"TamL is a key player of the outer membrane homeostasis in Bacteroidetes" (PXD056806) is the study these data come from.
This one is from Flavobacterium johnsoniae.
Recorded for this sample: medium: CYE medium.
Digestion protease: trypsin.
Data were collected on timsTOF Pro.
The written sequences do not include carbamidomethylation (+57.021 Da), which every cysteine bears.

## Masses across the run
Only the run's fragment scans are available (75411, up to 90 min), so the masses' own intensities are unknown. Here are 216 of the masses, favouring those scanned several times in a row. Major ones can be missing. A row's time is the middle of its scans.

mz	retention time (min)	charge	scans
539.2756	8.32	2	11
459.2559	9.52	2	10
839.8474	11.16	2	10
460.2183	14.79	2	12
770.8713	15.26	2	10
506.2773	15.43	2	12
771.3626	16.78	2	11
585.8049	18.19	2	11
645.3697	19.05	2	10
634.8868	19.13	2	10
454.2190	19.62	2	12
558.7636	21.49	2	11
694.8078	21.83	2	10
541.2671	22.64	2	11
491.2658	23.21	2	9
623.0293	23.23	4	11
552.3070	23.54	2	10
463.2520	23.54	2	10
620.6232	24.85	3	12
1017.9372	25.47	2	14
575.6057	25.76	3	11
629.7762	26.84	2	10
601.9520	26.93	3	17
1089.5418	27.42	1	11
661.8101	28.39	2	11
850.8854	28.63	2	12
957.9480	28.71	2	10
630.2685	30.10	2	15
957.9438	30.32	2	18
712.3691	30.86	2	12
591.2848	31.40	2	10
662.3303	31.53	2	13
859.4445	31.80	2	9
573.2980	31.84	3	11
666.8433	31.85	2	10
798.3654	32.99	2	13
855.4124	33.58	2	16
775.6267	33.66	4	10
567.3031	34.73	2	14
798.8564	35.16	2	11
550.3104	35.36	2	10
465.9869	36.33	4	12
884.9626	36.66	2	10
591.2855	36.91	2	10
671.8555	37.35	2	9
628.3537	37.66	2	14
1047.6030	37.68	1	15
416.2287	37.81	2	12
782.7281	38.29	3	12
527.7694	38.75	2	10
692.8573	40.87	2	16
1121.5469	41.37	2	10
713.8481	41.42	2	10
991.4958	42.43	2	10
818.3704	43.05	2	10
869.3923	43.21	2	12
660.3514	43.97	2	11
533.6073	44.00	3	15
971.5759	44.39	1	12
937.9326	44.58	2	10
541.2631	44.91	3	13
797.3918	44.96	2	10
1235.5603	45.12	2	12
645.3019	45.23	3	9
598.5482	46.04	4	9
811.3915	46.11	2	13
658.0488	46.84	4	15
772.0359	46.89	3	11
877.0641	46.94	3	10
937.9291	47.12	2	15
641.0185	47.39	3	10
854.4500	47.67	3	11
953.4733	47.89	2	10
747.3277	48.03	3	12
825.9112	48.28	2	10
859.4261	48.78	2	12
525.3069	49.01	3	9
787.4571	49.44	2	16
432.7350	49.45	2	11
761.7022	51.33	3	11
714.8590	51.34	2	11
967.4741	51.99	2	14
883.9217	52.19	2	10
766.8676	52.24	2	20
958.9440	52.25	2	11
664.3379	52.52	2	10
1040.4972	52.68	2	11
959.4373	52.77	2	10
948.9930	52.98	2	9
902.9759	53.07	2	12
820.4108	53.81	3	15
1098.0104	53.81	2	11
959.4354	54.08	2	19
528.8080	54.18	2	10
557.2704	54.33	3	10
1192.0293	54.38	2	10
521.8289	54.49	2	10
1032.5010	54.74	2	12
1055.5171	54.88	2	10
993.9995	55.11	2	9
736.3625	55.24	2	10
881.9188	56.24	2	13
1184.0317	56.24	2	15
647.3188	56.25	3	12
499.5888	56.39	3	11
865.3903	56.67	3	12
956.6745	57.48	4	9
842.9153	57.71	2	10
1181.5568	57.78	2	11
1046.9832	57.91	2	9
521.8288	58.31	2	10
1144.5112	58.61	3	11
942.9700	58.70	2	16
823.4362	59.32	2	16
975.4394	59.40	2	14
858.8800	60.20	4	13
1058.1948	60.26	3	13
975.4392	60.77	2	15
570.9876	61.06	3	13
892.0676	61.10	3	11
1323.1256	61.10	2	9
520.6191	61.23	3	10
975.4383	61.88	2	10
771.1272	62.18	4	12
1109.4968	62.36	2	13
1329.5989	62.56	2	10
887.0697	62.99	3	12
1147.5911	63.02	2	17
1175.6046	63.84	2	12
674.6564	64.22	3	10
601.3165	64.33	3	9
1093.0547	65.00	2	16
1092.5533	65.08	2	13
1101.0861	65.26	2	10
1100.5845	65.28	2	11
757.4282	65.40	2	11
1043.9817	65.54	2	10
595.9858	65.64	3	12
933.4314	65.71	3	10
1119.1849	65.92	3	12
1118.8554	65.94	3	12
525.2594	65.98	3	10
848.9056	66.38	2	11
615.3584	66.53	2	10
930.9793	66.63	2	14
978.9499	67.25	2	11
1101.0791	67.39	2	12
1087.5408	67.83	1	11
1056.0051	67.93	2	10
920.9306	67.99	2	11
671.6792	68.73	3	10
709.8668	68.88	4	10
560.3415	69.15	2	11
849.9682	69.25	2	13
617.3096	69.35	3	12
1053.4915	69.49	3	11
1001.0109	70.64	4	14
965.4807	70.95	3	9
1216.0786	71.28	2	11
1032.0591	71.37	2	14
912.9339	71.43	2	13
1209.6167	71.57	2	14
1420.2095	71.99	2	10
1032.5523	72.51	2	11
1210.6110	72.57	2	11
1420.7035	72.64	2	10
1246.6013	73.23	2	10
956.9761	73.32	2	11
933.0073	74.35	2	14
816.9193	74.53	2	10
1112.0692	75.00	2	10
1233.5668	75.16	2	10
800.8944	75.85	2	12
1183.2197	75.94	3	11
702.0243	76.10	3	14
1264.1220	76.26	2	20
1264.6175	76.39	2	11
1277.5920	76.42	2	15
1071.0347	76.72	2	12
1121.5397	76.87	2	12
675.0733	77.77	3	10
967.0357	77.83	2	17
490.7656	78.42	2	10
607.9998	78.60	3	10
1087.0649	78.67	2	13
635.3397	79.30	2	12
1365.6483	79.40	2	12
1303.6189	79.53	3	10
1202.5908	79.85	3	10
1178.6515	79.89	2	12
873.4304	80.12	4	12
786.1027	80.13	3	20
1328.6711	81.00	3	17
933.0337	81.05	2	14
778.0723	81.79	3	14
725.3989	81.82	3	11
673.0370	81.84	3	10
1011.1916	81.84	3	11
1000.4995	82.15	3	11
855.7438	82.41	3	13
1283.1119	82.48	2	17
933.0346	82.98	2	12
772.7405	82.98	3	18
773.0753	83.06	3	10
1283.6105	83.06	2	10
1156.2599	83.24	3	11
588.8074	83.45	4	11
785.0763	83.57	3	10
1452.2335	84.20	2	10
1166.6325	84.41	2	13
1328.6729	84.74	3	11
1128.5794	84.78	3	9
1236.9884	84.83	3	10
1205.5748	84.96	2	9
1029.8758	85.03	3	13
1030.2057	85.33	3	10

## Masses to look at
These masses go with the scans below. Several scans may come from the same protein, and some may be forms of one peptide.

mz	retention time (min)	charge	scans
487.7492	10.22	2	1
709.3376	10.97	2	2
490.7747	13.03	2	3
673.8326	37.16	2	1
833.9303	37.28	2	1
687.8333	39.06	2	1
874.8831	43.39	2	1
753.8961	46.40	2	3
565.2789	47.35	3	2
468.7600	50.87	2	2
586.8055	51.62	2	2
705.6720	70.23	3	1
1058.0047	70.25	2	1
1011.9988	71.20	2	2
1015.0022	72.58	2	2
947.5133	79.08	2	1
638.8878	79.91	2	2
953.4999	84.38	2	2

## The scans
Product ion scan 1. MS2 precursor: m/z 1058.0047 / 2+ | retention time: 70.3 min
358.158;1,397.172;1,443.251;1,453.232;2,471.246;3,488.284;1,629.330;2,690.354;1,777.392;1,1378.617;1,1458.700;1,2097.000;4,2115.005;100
Assignments: 488.28 [y4], 1458.70 [y13], 358.16 [b3 +ELD], 471.25 [b4 +L], 453.23 [b4-H2O], 443.25 [a4], 2115.01 [parent]
Candidates:
1) ELDLWGGYAYDESKDVVR - low
Source protein: DUF2911 domain-containing protein (Fjoh_4199, A5FC63), if the peptide is right

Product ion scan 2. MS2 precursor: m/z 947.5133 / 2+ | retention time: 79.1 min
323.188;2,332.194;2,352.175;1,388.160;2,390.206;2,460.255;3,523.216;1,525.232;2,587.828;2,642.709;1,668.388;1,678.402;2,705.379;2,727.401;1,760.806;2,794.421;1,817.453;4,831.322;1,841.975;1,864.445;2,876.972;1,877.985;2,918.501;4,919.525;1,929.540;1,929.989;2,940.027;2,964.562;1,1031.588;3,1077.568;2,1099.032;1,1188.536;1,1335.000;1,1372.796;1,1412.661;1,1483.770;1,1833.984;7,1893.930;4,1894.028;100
Assignments: 332.19 [y3 +QGK], 460.26 [y5 +GA], 817.45 [y8 +LLM], 918.50 [y9 +T], 1031.59 [y10 +I], 523.22 [b6], 1077.57 [b11]
Candidates:
1) AAAHGDINLITLLMGAQGK - high
Source protein: 2OG-Fe(II) oxygenase (Fjoh_2839, A5FG14)

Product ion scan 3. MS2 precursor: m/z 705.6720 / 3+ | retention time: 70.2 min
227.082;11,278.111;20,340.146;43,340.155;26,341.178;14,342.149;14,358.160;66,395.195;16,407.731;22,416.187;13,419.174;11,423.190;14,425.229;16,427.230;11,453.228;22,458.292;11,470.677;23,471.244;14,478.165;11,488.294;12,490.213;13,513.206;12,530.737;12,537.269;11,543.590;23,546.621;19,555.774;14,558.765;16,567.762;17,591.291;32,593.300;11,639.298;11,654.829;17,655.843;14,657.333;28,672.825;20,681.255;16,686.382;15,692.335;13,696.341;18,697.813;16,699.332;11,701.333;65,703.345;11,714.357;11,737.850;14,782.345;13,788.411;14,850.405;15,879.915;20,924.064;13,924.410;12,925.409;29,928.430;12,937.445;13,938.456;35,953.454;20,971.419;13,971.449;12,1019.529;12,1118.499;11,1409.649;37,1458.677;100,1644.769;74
Assignments: 555.77 [y9++], 591.29 [y10++ +A], 672.83 [y11++ +Y], 701.33 [y12++ +G], 1458.68 [y13 +G], 1644.77 [y14 +W], 358.16 [b3 +ELD], 471.24 [b4 +L], 657.33 [b5 +W], 714.36 [b6 +G], 686.38 [y6-NH3], 407.73 [y7-H2O++], 692.34 [y12-H2O++], 928.43 [y16-NH3++], 340.15 [b3-H2O], 453.23 [b4-H2O], 696.34 [b6-H2O], 278.11 [internal-GGY]
Candidates:
1) ELDLWGGYAYDESKDVVR - high
Source protein: DUF2911 domain-containing protein (Fjoh_4199, A5FC63)

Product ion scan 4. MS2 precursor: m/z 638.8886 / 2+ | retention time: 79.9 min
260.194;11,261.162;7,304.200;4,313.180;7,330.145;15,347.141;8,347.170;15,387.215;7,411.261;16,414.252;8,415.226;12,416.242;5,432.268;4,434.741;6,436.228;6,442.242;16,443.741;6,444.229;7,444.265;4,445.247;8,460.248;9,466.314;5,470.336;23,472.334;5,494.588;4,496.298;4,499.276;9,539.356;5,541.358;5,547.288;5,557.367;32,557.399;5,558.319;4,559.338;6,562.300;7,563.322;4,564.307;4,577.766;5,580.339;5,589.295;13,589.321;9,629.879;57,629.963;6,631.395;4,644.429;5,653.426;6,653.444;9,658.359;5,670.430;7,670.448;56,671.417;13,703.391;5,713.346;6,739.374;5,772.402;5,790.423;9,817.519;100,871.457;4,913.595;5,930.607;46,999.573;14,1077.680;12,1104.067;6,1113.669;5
Assignments: 260.19 [y2 +IK], 470.34 [y4 +PI], 557.37 [y5 +S], 670.45 [y6 +L], 817.52 [y7 +F], 930.61 [y8 +L], 1077.68 [y9 +F], 347.17 [b3 +QAF], 460.25 [b4 +L], 539.36 [y5-H2O], 653.43 [y6-NH3], 330.15 [b3-NH3], 442.24 [b4-H2O], 589.32 [b5-H2O], 703.39 [b6-NH3], 790.42 [b7-NH3], 999.57 [b9-H2O], 629.88 [parent-H2O++], 261.16 [internal-FL], 411.26 [internal-LSPI], 445.25 [internal-FLSP]
Candidates:
1) QAFLFLSPIIK - very high
Source protein: Fjo24 (fjo24, Q8KRM9)

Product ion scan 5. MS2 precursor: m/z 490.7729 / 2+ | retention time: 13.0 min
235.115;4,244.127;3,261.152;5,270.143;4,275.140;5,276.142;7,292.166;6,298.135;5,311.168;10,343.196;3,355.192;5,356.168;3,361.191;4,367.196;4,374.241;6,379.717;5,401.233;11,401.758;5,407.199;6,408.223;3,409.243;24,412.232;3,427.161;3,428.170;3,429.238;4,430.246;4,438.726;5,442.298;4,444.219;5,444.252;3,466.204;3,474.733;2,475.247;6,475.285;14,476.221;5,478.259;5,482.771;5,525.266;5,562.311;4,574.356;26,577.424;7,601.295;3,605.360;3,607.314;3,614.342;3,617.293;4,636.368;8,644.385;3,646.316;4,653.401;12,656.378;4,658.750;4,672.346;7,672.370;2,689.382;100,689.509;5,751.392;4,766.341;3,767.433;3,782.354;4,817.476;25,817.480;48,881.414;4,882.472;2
Assignments: 261.15 [y3 +GGK], 374.24 [y4 +I], 475.29 [y5 +T], 574.36 [y6 +V], 689.38 [y7 +D], 817.48 [y8 +K], 409.24 [y8++], 292.17 [b2 +YK], 407.20 [b3 +D], 607.31 [b5 +VT], 244.13 [y3-NH3], 672.35 [y7-NH3], 275.14 [b2-NH3], 343.20 [internal-KDV]
Candidates:
1) YKDVTIGGK - very high
Source protein: DUF2911 domain-containing protein (Fjoh_4199, A5FC63)

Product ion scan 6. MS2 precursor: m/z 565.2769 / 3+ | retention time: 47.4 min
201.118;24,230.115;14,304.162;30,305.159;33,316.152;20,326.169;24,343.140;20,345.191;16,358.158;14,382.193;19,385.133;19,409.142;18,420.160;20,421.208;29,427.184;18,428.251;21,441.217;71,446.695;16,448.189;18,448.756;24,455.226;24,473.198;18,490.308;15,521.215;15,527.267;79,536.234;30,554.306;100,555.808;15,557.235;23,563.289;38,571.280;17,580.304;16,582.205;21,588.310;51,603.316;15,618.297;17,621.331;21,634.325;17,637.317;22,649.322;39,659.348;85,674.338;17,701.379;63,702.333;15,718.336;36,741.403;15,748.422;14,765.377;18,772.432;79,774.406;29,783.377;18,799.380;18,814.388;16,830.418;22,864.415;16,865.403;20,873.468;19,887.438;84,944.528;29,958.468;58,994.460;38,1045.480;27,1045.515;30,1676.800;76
Assignments: 304.16 [y2 +ER], 441.22 [y3 +H], 554.31 [y4 +L], 701.38 [y5 +F], 830.42 [y6 +E], 887.44 [y7 +G], 958.47 [y8 +A], 1045.52 [y9 +S], 637.32 [y11++ +DI], 783.38 [y13++ +YE], 421.21 [b3 +KYE], 536.23 [b4 +D], 649.32 [b5 +I], 864.42 [b8 +SAG], 571.28 [y10-NH3++], 316.15 [b5-H2O++], 718.34 [b6-H2O], 618.30 [b11-H2O++], 527.27 [internal-EFLH]
Candidates:
1) KYEDISAGEFLHER - very high
Source protein: 2OG-Fe(II) oxygenase (Fjoh_2839, A5FG14)

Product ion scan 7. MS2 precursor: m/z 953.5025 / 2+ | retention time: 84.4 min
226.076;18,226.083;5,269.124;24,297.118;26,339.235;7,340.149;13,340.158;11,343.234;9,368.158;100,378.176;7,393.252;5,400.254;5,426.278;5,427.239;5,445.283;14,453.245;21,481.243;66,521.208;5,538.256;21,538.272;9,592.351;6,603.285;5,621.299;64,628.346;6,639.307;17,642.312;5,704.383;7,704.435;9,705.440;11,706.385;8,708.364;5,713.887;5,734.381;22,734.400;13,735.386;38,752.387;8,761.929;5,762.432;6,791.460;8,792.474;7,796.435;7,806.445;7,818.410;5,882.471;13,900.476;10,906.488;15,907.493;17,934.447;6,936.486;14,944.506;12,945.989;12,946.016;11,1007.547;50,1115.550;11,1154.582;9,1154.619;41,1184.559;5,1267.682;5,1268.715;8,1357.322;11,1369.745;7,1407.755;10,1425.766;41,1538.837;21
Assignments: 343.23 [y3 +PVK], 704.44 [y6 +IFT], 791.46 [y7 +S], 906.49 [y8 +D], 1007.55 [y9 +T], 1154.62 [y10 +F], 1267.68 [y11 +I], 1425.77 [y13 +GT], 1538.84 [y14 +I], 226.08 [b2 +(pyro)-QN], 297.12 [b3 +A], 368.16 [b4 +A], 481.24 [b5 +I], 538.26 [b6 +G], 639.31 [b7 +T], 752.39 [b8 +I], 1115.55 [b11 +FTD], 426.28 [y4-H2O], 1407.76 [y13-H2O], 704.38 [y13-H2O++], 796.44 [y15-H2O++], 621.30 [b7-H2O], 734.38 [b8-H2O], 1184.56 [b12-H2O], 269.12 [a3], 453.25 [a5], 944.51 [parent-H2O++], 907.49 [y8 iso1]
Candidates:
1) (pyro)-QNAAIGTIFTDSIFTPVK - very high
Source protein: DNA-directed RNA polymerase subunit alpha (rpoA, A0A1J7BX58)

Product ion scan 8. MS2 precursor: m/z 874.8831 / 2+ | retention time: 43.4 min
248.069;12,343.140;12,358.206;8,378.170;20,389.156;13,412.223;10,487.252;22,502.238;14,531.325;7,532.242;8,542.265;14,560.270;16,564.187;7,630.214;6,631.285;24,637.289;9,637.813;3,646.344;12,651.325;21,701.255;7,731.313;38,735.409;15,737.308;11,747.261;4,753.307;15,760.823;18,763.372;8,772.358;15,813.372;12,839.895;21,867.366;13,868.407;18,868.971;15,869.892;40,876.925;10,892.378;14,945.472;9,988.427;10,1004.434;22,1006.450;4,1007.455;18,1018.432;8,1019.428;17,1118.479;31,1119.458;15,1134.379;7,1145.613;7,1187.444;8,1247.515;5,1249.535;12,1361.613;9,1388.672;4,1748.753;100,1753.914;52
Assignments: 358.21 [y3 +NPK], 487.25 [y4 +E], 731.31 [y6 +DE], 1004.43 [y8 +CI], 1118.48 [y9 +N], 1247.52 [y10 +E], 760.82 [y12++ +CL], 389.16 [b3 +LDC], 502.24 [b4 +L], 631.29 [b5 +E], 1018.43 [b8 +NCI], 1748.75 [parent]
Candidates:
1) LDCLENCIDEENPK - high
Source protein: 2OG-Fe(II) oxygenase (Fjoh_2839, A5FG14)

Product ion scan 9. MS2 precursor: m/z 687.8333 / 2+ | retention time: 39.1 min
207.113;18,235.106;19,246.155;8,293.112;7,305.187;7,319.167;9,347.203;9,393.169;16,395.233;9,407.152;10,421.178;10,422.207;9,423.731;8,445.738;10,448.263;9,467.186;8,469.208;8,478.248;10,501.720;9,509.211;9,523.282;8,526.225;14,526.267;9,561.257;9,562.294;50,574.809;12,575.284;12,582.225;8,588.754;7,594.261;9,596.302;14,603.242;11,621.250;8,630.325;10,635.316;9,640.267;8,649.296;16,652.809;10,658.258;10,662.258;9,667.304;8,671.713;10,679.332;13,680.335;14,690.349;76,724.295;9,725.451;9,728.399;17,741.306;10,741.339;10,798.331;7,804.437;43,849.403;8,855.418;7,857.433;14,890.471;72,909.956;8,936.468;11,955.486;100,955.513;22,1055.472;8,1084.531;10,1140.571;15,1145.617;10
Assignments: 246.16 [y2 +AR], 347.20 [y3 +T], 562.29 [y5 +NT], 690.35 [y6 +Q], 890.47 [y8 +SI], 445.74 [y8++], 1140.57 [y10 +SY], 235.11 [b2 +SF], 635.32 [y11-H2O++], 467.19 [b4-H2O], 667.30 [b6-H2O], 207.11 [a2], 679.33 [parent-NH3++]
Candidates:
1) SFSYSIQNTTAR - very high
Source protein: Fjo24 (fjo24, Q8KRM9)

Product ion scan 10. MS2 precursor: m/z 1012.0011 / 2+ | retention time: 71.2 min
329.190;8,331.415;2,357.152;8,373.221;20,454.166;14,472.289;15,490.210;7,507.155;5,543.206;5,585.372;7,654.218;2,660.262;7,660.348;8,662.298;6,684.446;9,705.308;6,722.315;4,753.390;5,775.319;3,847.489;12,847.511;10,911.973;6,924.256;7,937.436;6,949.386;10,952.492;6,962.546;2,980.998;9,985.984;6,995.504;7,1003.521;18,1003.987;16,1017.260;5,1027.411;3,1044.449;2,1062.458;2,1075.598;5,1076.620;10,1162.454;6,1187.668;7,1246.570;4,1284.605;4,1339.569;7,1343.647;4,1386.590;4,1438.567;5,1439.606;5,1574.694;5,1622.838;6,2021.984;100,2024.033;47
Assignments: 373.22 [y3 +TPR], 472.29 [y4 +V], 585.37 [y5 +I], 684.45 [y6 +V], 847.51 [y7 +Y], 962.55 [y8 +D], 1075.60 [y9 +I], 705.31 [b6], 1339.57 [b11], 1044.45 [b9-NH3]
Candidates:
1) NSQNNFQDIDYVIVTPR - very high
Source protein: Fjo24 (fjo24, Q8KRM9)

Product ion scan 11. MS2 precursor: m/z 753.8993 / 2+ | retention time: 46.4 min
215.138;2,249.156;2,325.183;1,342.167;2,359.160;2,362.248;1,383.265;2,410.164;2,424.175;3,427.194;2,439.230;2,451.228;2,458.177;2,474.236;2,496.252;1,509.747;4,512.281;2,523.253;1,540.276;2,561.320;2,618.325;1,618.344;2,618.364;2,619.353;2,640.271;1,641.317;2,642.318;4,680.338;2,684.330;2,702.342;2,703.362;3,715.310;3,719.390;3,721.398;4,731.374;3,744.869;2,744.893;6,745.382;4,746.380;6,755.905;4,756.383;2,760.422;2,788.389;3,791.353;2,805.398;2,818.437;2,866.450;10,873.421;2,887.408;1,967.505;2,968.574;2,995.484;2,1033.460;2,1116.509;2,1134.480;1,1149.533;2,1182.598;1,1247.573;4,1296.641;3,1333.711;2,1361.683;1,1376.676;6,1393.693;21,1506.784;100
Assignments: 561.32 [y5], 618.34 [y6 +G], 719.39 [y7 +T], 866.45 [y8 +F], 967.51 [y9 +T], 1182.60 [y11 +NT], 1296.64 [y12 +N], 1393.69 [y13 +P], 325.18 [b3 +LPN], 439.23 [b4 +N], 540.28 [b5 +T], 641.32 [b6 +T], 788.39 [b7 +F], 1247.57 [b12], 1376.68 [y13-NH3], 523.25 [b5-NH3], 512.28 [a5], 744.89 [parent-H2O++], 745.38 [parent-NH3++], 427.19 [internal-PNNT]
Candidates:
1) LPNNTTFTGAETIK - high
Source protein: Fjo24 (fjo24, Q8KRM9)

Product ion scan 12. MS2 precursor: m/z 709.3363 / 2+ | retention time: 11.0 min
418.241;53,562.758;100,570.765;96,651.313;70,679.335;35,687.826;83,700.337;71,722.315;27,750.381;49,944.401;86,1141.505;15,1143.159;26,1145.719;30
Assignments: 418.24 [y3 +DKR], 679.34 [y6 +SSS], 750.38 [y7 +A], 1141.51 [y10 +YNN], 562.76 [y10-NH3++], 722.32 [b6-NH3], 700.34 [parent-H2O++]
Candidates:
1) YIYNNASSSDKR - high
Source protein: Fjo24 (fjo24, Q8KRM9)

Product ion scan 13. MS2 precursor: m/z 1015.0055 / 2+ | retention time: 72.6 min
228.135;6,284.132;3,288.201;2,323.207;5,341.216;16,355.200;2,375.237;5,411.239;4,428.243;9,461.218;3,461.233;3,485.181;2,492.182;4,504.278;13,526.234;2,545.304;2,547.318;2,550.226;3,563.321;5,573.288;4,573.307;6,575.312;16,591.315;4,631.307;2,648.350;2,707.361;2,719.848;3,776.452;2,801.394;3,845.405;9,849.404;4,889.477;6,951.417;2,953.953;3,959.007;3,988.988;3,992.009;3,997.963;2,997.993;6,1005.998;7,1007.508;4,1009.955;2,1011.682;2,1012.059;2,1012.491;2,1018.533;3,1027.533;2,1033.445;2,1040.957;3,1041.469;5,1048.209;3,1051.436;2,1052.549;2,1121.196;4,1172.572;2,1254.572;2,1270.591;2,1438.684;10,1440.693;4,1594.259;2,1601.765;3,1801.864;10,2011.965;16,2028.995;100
Assignments: 288.20 [y2 +LR], 375.24 [y3 +S], 504.28 [y4 +E], 575.31 [y5 +A], 889.48 [y8 +NSI], 1052.55 [y9 +Y], 1438.68 [y13], 719.85 [y13++], 1601.77 [y14 +Y], 801.39 [y14++], 1801.86 [y16 +LS], 228.14 [b2 +NL], 341.22 [b3 +L], 428.24 [b4 +S], 591.32 [b5 +Y], 849.40 [b8 +GSN], 1254.57 [b11 +QYN], 323.21 [b3-H2O], 573.31 [b5-H2O], 631.31 [b6-NH3], 563.32 [a5], 1006.00 [parent-H2O++], 2029.00 [parent]
Candidates:
1) NLLSYGSNQYNSIAESLR - very high
Source protein: Fjo24 (fjo24, Q8KRM9)

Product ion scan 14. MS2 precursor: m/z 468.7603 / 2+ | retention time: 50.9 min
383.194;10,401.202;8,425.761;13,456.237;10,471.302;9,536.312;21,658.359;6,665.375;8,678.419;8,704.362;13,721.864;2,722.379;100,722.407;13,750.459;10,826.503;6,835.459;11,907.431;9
Assignments: 536.31 [y4], 665.38 [y5 +E], 722.38 [y6 +G], 835.46 [y7 +L], 401.20 [b4], 704.36 [y6-H2O], 383.19 [b4-H2O]
Candidates:
1) TLGETIFR - very high
Source protein: Fjo24 (fjo24, Q8KRM9)

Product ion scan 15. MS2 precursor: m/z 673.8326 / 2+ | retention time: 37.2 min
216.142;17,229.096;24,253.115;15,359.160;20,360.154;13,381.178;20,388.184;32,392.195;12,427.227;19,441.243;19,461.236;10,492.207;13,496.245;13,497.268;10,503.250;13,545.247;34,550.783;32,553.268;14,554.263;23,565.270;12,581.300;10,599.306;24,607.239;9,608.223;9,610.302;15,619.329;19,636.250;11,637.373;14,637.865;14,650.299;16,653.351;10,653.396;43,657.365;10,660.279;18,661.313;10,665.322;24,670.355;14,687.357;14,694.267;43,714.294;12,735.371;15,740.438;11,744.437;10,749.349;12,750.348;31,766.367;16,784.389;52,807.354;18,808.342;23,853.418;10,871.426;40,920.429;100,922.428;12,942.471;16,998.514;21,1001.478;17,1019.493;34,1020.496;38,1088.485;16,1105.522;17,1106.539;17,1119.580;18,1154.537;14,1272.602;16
Assignments: 492.21 [y4], 607.24 [y5 +D], 694.27 [y6 +S], 807.35 [y7 +I], 920.43 [y8 +L], 1019.49 [y9 +V], 229.10 [b2 +NN], 427.23 [b4 +VV], 653.40 [b6 +LI], 740.44 [b7 +S], 360.15 [y3-NH3], 1001.48 [y9-H2O], 550.78 [y10-H2O++], 1154.54 [b11-H2O], 665.32 [parent-NH3++], 1020.50 [y9 iso1]
Candidates:
1) NNVVLISDDSDR - very high
Source protein: Fjo24 (fjo24, Q8KRM9)

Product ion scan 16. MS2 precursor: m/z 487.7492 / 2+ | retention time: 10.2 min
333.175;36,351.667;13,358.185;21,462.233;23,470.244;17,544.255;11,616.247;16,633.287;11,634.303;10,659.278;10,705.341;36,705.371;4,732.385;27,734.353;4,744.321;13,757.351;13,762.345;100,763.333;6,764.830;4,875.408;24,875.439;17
Assignments: 333.18 [y3 +DAK], 470.24 [y4 +H], 633.29 [y5 +Y], 762.35 [y6 +E], 875.44 [y7 +L], 757.35 [b6], 744.32 [y6-H2O]
Candidates:
1) VLEYHDAK - very high
Source protein: Fjo24 (fjo24, Q8KRM9)

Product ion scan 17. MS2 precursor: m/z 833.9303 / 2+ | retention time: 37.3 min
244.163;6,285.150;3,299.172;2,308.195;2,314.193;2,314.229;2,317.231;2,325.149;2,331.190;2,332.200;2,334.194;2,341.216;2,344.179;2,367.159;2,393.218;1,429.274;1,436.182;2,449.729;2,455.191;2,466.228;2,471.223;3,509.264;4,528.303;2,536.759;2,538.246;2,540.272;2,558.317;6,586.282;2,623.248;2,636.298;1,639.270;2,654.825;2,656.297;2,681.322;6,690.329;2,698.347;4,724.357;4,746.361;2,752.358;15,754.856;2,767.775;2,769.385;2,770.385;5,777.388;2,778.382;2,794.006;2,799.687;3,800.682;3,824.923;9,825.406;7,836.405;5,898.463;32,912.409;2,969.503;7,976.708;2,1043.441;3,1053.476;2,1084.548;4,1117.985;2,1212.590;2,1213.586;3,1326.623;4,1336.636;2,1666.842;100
Assignments: 244.16 [y2 +PK], 558.32 [y5 +NIS], 898.46 [y8 +PQD], 449.73 [y8++], 969.50 [y9 +A], 1212.59 [y11 +EN], 1326.62 [y12 +N], 777.39 [y15++ +GGI], 341.22 [b4], 698.35 [b7 +NEN], 769.39 [b8 +A], 1336.64 [b13], 654.83 [y12-H2O++], 681.32 [b7-NH3], 752.36 [b8-NH3], 824.92 [parent-H2O++], 825.41 [parent-NH3++], 1666.84 [parent]
Candidates:
1) IGGINENAPQDNISPK - high
Source protein: Fjo24 (fjo24, Q8KRM9)

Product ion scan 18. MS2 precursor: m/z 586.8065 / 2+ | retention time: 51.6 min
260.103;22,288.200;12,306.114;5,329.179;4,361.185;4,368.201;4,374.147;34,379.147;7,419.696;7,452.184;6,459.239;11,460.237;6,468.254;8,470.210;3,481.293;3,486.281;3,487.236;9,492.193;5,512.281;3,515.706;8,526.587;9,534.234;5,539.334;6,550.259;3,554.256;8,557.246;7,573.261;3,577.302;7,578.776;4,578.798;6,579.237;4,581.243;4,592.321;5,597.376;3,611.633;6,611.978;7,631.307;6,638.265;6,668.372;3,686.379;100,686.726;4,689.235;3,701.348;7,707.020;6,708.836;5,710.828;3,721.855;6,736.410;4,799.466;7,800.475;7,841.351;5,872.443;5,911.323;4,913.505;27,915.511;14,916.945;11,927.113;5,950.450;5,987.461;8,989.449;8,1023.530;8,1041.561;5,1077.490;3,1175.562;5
Assignments: 288.20 [y2 +LR], 686.38 [y6], 799.47 [y7 +I], 913.51 [y8 +N], 1041.56 [y9 +Q], 260.10 [b2 +MQ], 374.15 [b3 +N], 487.24 [b4 +I], 668.37 [y6-H2O], 512.28 [y9-H2O++], 470.21 [b4-NH3], 459.24 [a4]
Candidates:
1) MQNIPSVDLR - very high
Source protein: 2OG-Fe(II) oxygenase (Fjoh_2839, A5FG14)

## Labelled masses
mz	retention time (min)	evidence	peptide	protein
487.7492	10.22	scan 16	VLEYHDAK	fjo24
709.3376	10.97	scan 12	YIYNNASSSDKR	fjo24
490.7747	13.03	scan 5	YKDVTIGGK	DUF2911 domain-containing protein (A5FC63)
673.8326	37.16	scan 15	NNVVLISDDSDR	fjo24
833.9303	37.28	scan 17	IGGINENAPQDNISPK	fjo24
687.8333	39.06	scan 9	SFSYSIQNTTAR	fjo24
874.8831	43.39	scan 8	LDCLENCIDEENPK	2OG-Fe(II) oxygenase (A5FG14)
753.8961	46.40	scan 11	LPNNTTFTGAETIK	fjo24
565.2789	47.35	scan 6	KYEDISAGEFLHER	2OG-Fe(II) oxygenase (A5FG14)
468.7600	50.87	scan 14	TLGETIFR	fjo24
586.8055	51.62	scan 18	MQNIPSVDLR	2OG-Fe(II) oxygenase (A5FG14)
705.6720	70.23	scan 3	ELDLWGGYAYDESKDVVR	DUF2911 domain-containing protein (A5FC63)
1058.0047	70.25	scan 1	ELDLWGGYAYDESKDVVR (uncertain)	DUF2911 domain-containing protein (A5FC63), if the peptide is right
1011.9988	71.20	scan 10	NSQNNFQDIDYVIVTPR	fjo24
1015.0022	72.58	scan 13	NLLSYGSNQYNSIAESLR	fjo24
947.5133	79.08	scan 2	AAAHGDINLITLLMGAQGK	2OG-Fe(II) oxygenase (A5FG14)
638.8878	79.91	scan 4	QAFLFLSPIIK	fjo24
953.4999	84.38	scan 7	(pyro)-QNAAIGTIFTDSIFTPVK	rpoA

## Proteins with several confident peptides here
- Scans 2, 6, 8 and 18: 4 peptides of 2OG-Fe(II) oxygenase (Fjoh_2839, A5FG14). These scans cover residues 1-10, 191-209 and 280-307 of its 316 residues.
- Scans 3 and 5: 2 peptides of DUF2911 domain-containing protein (Fjoh_4199, A5FC63). These scans cover residues 93-101 and 126-143 of its 187 residues. Scan 1 may belong here too.
- Scans 4, 9, 10, 11, 12, 13, 14, 15, 16 and 17: 10 peptides of Fjo24 (fjo24, Q8KRM9). These scans cover residues 118-128, 138-149, 396-409, 534-550, 599-610, 696-703, 710-721, 873-890, 992-999 and 1050-1065 of its 1278 residues.